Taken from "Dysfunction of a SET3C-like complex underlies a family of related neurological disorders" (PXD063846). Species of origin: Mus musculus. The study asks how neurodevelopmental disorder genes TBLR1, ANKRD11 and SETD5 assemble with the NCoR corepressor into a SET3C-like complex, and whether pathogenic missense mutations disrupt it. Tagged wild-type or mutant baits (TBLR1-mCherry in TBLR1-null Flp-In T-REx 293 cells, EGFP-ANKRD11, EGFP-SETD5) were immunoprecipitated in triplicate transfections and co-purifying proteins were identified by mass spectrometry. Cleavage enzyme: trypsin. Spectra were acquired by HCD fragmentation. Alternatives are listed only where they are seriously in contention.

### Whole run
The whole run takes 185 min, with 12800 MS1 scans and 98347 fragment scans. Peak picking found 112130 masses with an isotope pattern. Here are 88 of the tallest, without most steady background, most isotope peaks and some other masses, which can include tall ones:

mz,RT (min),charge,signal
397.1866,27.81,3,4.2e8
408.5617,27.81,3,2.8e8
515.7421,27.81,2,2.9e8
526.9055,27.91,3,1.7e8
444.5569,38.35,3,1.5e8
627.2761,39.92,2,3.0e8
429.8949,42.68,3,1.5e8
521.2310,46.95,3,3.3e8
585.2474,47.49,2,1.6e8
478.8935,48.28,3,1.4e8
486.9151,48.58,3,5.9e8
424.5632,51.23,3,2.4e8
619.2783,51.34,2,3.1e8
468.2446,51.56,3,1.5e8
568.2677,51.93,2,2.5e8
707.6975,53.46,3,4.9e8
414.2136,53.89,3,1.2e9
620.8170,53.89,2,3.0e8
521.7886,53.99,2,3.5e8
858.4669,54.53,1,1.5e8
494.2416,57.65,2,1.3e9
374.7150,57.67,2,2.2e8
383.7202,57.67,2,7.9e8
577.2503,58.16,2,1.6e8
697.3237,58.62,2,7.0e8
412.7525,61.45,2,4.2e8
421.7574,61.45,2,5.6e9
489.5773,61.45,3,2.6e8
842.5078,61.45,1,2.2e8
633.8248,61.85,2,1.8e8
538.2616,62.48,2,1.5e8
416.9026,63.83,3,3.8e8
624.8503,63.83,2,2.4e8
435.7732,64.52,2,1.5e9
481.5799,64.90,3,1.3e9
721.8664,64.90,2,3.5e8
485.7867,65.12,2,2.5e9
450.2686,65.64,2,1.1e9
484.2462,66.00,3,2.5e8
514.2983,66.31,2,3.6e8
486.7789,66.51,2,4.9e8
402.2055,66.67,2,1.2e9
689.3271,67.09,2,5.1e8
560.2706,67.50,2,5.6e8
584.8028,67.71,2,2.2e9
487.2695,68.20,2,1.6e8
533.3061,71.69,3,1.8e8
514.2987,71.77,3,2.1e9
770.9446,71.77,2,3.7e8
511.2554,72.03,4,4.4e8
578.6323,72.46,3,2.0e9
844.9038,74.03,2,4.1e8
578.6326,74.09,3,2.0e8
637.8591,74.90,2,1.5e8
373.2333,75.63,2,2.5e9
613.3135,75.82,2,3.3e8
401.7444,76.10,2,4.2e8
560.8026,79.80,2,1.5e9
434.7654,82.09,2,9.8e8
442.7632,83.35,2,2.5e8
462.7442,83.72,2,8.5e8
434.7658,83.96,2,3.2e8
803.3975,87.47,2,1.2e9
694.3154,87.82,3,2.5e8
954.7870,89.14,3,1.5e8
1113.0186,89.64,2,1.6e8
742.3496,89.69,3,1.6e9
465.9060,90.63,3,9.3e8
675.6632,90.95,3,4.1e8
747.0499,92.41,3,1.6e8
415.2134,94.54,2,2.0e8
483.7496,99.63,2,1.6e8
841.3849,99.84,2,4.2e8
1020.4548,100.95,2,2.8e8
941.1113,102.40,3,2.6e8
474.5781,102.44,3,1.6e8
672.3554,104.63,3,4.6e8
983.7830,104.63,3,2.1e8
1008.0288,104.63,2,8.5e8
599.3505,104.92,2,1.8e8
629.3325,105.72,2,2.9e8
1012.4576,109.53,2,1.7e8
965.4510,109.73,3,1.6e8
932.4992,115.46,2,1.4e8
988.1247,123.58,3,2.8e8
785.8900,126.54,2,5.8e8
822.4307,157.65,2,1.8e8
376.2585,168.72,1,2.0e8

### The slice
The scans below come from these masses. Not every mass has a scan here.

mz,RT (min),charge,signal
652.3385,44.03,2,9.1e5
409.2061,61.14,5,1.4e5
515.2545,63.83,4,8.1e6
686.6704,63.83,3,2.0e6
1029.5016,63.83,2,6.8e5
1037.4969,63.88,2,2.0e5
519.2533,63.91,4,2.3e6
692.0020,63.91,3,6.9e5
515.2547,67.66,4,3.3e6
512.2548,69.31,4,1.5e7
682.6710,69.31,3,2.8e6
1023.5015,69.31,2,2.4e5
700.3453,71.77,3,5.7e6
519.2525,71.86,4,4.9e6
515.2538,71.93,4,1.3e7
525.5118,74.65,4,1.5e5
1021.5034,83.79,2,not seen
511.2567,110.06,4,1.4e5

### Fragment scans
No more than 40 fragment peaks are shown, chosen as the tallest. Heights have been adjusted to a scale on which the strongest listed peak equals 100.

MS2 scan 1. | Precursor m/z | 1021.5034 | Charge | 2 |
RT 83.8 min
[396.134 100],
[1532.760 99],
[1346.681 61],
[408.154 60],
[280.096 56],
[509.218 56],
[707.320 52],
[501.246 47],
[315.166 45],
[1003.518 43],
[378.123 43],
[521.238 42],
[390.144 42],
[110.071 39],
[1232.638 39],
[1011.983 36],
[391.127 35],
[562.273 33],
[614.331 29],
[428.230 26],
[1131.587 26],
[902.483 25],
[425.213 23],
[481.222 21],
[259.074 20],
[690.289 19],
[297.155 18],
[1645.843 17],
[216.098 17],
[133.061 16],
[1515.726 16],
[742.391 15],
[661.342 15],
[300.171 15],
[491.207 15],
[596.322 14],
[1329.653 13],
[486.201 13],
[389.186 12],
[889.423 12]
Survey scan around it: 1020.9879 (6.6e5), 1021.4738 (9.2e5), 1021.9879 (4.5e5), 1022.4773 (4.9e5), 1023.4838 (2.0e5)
Proposed sequence: C(cam)VHIWNTQTGALVHSYR, probability 0.99
Fragment assignments: 110.071 = immonium H, 425.213 = y3, 562.273 = y4, 661.342 = y5, 902.483 = y8, 1131.587 = y10, 1232.638 = y11, 1329.653 = y12-NH3, 1346.681 = y12, 1515.726 = y13-NH3, 1532.760 = y13, 1645.843 = y14

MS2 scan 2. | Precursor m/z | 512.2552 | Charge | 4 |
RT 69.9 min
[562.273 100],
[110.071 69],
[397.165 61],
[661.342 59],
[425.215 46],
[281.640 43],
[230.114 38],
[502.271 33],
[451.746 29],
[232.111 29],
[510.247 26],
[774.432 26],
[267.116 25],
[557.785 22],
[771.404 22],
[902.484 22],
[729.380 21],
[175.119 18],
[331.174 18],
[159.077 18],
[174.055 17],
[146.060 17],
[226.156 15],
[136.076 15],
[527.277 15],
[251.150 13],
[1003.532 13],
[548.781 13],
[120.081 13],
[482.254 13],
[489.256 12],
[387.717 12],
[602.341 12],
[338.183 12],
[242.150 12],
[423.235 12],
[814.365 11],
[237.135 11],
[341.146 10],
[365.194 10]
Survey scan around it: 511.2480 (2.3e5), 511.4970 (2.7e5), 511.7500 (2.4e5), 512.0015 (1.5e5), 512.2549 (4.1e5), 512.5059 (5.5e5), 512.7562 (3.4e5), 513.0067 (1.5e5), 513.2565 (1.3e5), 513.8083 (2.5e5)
Against scan 1, this peptide measures about 4.00 Da heavier. The peaks in common include scan 1's y3, y4, y5 and y8.
Proposed sequence: C(cam)VHIW(kyn)NTQTGALVHSYR, probability 0.85
Fragment assignments: 110.071 = immonium H, 136.076 = immonium Y, 159.077 = TG internal, 175.119 = y1, 230.114 = TQ internal, 232.111 = a2, 237.135 = VH internal, 242.150 = GAL internal, 251.150 = HI internal, 281.640 = y4^2, 331.174 = y5^2, 338.183 = y2, 387.717 = y6^2, 397.165 = b3, 423.235 = y7^2, 425.215 = y3, 451.746 = y8^2, 482.254 = a4, 502.271 = y9^2, 510.247 = b4, 557.785 = y10-NH3^2, 562.273 = y4, 661.342 = y5, 774.432 = y6, 814.365 = b6, 902.484 = y8, 1003.532 = y9

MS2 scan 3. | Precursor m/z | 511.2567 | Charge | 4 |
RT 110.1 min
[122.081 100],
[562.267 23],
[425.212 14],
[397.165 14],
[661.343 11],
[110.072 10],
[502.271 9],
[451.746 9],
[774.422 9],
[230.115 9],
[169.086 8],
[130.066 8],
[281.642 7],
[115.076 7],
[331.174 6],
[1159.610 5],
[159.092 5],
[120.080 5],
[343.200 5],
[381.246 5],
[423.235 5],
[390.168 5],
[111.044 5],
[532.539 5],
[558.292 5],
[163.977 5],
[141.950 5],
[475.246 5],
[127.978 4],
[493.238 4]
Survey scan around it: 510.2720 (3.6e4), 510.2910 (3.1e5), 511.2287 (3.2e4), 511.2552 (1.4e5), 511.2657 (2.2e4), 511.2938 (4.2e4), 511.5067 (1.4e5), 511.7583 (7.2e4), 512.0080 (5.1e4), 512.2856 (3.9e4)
The same neutral mass as scan 1, in a different charge state, but 26 min later. Recurring here: scan 1's y3, y4 and y5.
Proposed sequence: C(cam)VHIWNTQTGALVHSYR, probability 0.99
Fragment assignments: 110.072 = immonium H, 159.092 = immonium W, 230.115 = TGA internal, 281.642 = y4^2, 331.174 = y5^2, 343.200 = TGAL internal, 397.165 = b3, 423.235 = y7^2, 425.212 = y3, 451.746 = y8^2, 502.271 = y9^2, 562.267 = y4, 661.343 = y5, 774.422 = y6

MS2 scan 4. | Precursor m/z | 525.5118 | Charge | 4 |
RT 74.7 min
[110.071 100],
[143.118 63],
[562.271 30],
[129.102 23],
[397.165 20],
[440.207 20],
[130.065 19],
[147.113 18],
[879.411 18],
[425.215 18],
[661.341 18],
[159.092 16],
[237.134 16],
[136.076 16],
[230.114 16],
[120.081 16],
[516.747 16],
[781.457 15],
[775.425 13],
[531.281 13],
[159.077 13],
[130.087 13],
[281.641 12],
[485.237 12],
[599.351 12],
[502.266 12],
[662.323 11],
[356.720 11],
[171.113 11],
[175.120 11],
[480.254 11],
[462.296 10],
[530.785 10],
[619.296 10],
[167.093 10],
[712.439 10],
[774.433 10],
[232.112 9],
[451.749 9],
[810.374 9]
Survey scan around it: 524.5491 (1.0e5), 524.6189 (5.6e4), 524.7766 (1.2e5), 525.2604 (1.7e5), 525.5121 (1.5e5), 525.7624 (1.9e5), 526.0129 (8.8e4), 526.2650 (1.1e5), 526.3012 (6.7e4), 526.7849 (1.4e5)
Proposed sequence: not identified

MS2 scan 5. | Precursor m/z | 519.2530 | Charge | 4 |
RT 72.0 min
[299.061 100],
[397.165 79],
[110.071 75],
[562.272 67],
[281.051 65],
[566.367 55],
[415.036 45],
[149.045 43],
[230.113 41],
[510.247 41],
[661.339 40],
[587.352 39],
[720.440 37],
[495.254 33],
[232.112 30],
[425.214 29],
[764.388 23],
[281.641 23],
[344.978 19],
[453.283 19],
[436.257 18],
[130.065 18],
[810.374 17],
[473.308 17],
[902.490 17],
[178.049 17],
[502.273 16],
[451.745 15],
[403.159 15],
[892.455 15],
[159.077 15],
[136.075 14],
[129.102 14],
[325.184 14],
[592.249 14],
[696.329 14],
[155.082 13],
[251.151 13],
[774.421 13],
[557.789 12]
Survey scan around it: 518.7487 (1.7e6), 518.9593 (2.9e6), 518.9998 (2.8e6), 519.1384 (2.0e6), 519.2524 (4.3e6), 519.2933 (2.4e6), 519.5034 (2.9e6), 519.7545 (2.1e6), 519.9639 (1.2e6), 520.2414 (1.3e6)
Proposed sequence: unknown

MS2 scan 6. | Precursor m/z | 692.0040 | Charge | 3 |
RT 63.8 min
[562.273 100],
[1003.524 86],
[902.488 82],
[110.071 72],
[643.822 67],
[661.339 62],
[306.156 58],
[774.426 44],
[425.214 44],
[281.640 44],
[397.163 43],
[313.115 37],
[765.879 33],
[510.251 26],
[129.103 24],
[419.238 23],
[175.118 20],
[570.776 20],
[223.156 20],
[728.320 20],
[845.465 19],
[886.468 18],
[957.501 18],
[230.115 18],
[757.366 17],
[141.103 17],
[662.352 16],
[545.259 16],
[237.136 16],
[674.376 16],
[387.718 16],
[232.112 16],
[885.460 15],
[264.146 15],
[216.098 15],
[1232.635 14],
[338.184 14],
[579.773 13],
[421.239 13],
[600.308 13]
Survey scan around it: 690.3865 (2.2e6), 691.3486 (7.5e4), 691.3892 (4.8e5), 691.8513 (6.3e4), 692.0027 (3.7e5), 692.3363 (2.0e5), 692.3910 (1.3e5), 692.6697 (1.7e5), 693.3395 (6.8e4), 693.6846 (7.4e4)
Compared with scan 3, the neutral mass is about 31.99 Da heavier. Recurring here: that scan's b3, y3, y4, y4^2, y5 and y6.
Proposed sequence: C(cam)VHIW(diox)NTQTGALVHSYR, probability 0.90
Fragment assignments: 110.071 = immonium H, 175.118 = y1, 216.098 = NT internal, 230.115 = TQ internal, 232.112 = a2, 237.136 = VH internal, 281.640 = y4^2, 338.184 = y2, 387.718 = y6^2, 397.163 = b3, 425.214 = y3, 510.251 = b4, 562.273 = y4, 661.339 = y5, 728.320 = b5, 774.426 = y6, 845.465 = y7, 885.460 = y8-NH3, 902.488 = y8, 957.501 = y16^2, 1003.524 = y9, 1232.635 = y11

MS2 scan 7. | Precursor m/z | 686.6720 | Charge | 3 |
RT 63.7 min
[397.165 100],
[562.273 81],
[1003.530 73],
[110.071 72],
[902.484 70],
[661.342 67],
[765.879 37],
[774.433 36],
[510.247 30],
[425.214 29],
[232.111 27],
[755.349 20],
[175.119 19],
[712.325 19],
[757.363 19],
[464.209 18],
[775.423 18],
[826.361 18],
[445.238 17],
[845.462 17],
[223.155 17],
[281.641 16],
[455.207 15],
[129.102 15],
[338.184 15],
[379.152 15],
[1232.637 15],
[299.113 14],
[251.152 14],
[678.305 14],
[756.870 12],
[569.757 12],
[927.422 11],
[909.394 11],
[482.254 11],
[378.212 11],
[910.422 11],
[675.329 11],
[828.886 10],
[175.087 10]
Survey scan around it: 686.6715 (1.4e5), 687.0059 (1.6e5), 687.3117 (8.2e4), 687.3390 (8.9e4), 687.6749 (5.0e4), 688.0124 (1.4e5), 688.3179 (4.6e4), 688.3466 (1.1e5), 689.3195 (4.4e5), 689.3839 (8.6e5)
Compared with scan 3, this peptide measures about 16.00 Da heavier. The peaks in common include that scan's b3, y3, y4, y4^2, y5 and y6.
Proposed sequence: C(cam)VHIW(ox)NTQTGALVHSYR, probability 0.90
Fragment assignments: 110.071 = immonium H, 175.119 = y1, 223.155 = HI-CO internal, 232.111 = a2, 251.152 = HI internal, 281.641 = y4^2, 338.184 = y2, 379.152 = b3-H2O, 397.165 = b3, 425.214 = y3, 455.207 = b7-H2O^2, 464.209 = b7^2, 482.254 = a4, 510.247 = b4, 562.273 = y4, 569.757 = b9-H2O^2, 661.342 = y5, 712.325 = b5, 765.879 = y13-H2O^2, 774.433 = y6, 826.361 = b6, 845.462 = y7, 902.484 = y8, 909.394 = b7-H2O, 927.422 = b7, 1003.530 = y9, 1232.637 = y11

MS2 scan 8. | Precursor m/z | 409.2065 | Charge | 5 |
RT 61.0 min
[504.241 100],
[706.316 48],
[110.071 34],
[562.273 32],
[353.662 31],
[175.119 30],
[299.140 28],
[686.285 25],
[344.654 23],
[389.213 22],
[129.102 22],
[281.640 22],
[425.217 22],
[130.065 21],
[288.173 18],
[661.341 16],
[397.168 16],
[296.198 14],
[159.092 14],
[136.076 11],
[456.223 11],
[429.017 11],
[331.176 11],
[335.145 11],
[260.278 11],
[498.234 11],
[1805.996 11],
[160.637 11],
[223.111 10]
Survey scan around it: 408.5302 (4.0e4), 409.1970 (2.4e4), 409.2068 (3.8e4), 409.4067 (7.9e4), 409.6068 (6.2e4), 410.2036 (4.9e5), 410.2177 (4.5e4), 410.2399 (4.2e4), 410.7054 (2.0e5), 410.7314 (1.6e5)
Same neutral mass as scan 3, in a different charge state, but 49 min earlier. The peaks in common include that scan's b3, y3, y4, y4^2, y5 and y5^2.
Proposed sequence: C(cam)VHIWNTQTGALVHSYR, probability 0.90
Fragment assignments: 110.071 = immonium H, 136.076 = immonium Y, 159.092 = immonium W, 175.119 = y1, 281.640 = y4^2, 331.176 = y5^2, 397.168 = b3, 425.217 = y3, 562.273 = y4, 661.341 = y5

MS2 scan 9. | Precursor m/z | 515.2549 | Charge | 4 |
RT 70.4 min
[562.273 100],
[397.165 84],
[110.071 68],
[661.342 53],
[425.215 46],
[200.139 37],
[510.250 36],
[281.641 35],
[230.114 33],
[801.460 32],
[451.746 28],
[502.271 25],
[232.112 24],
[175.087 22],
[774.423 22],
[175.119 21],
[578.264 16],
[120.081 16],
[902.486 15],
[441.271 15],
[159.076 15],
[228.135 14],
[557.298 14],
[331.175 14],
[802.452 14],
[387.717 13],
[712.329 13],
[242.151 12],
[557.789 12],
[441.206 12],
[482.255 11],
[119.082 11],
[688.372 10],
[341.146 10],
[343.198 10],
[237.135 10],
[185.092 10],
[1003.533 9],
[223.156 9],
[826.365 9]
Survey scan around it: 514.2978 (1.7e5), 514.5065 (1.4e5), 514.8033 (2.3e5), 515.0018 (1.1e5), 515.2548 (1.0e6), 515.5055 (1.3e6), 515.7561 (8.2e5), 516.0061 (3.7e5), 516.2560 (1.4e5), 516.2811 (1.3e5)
Same neutral mass as scan 7, at another charge, but 7 min later. Shared peaks include that scan's y1, y3, y4, y4^2, y5, y6, y8 and y9.
Proposed sequence: C(cam)VHIW(ox)NTQTGALVHSYR, probability 0.90
Fragment assignments: 110.071 = immonium H, 159.076 = TG internal, 175.119 = y1, 230.114 = TQ internal, 232.112 = a2, 237.135 = VH internal, 242.151 = GAL internal, 281.641 = y4^2, 331.175 = y5^2, 343.198 = TGAL internal, 387.717 = y6^2, 397.165 = b3, 425.215 = y3, 451.746 = y8^2, 482.255 = a4, 502.271 = y9^2, 510.250 = b4, 557.298 = y10-H2O^2, 557.789 = y10-NH3^2, 562.273 = y4, 661.342 = y5, 712.329 = b5, 774.423 = y6, 826.365 = b6, 902.486 = y8, 1003.533 = y9

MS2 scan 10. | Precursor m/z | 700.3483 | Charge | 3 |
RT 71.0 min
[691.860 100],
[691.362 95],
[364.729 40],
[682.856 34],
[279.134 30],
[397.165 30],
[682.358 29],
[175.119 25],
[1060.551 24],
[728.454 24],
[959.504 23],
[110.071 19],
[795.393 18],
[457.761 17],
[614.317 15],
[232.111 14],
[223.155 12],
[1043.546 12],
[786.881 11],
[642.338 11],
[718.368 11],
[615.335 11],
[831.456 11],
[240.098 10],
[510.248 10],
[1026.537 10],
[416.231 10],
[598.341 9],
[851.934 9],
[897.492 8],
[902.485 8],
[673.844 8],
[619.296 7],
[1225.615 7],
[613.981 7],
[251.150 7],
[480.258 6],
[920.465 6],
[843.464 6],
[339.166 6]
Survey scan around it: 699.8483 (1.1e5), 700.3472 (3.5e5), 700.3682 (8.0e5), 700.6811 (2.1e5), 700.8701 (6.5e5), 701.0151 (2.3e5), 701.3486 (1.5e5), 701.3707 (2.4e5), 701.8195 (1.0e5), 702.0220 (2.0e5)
Compared with scan 3, the neutral mass is about 57.03 Da heavier. The peaks in common include that scan's b3. Moved by the same mass, divided by the ion's charge: that scan's y4 to 619.296, y5 to 718.368, y6 to 831.456, y8^2 to 480.258.
Proposed sequence: C(cam)VHIWNTQTGALVH(cam)SYR, probability 0.70
Fragment assignments: 110.071 = immonium H, 175.119 = y1, 232.111 = a2, 397.165 = b3, 416.231 = y6^2, 480.258 = y8^2, 510.248 = b4, 613.981 = y15^3, 614.317 = y15^3 13C, 619.296 = y4, 718.368 = y5, 786.881 = y13-NH3^2, 795.393 = y13^2, 831.456 = y6, 851.934 = y14^2, 902.485 = y7, 920.465 = y15^2, 959.504 = y8, 1043.546 = y9-NH3, 1060.551 = y9

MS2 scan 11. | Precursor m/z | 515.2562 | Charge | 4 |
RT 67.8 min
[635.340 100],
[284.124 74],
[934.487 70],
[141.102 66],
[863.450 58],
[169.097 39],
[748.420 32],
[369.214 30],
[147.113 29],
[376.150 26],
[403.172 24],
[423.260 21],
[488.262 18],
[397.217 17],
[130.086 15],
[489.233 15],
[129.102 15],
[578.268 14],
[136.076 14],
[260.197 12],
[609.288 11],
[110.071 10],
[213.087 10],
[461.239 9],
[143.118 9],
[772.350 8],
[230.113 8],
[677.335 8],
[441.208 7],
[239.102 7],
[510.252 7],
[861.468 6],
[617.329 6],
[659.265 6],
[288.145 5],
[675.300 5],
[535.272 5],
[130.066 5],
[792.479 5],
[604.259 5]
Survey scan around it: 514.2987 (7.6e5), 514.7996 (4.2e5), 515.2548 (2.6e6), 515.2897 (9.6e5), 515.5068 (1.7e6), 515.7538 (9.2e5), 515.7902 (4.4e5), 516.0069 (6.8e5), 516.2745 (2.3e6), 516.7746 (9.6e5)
Proposed sequence: not identified

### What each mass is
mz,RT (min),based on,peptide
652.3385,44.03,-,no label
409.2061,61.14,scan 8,C(cam)VHIWNTQTGALVHSYR
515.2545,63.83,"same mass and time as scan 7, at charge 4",C(cam)VHIW(ox)NTQTGALVHSYR
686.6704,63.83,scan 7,C(cam)VHIW(ox)NTQTGALVHSYR
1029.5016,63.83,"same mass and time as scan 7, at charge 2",C(cam)VHIW(ox)NTQTGALVHSYR
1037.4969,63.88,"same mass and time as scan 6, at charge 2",C(cam)VHIW(diox)NTQTGALVHSYR
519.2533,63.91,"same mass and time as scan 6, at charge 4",C(cam)VHIW(diox)NTQTGALVHSYR
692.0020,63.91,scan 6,C(cam)VHIW(diox)NTQTGALVHSYR
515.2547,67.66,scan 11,no label
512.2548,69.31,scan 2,C(cam)VHIW(kyn)NTQTGALVHSYR
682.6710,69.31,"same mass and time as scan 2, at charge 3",C(cam)VHIW(kyn)NTQTGALVHSYR
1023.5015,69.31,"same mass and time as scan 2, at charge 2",C(cam)VHIW(kyn)NTQTGALVHSYR
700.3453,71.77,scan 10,C(cam)VHIWNTQTGALVH(cam)SYR (uncertain)
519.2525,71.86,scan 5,no label
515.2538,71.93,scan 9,C(cam)VHIW(ox)NTQTGALVHSYR
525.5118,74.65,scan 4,no label
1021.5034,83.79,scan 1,C(cam)VHIWNTQTGALVHSYR
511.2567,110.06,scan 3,C(cam)VHIWNTQTGALVHSYR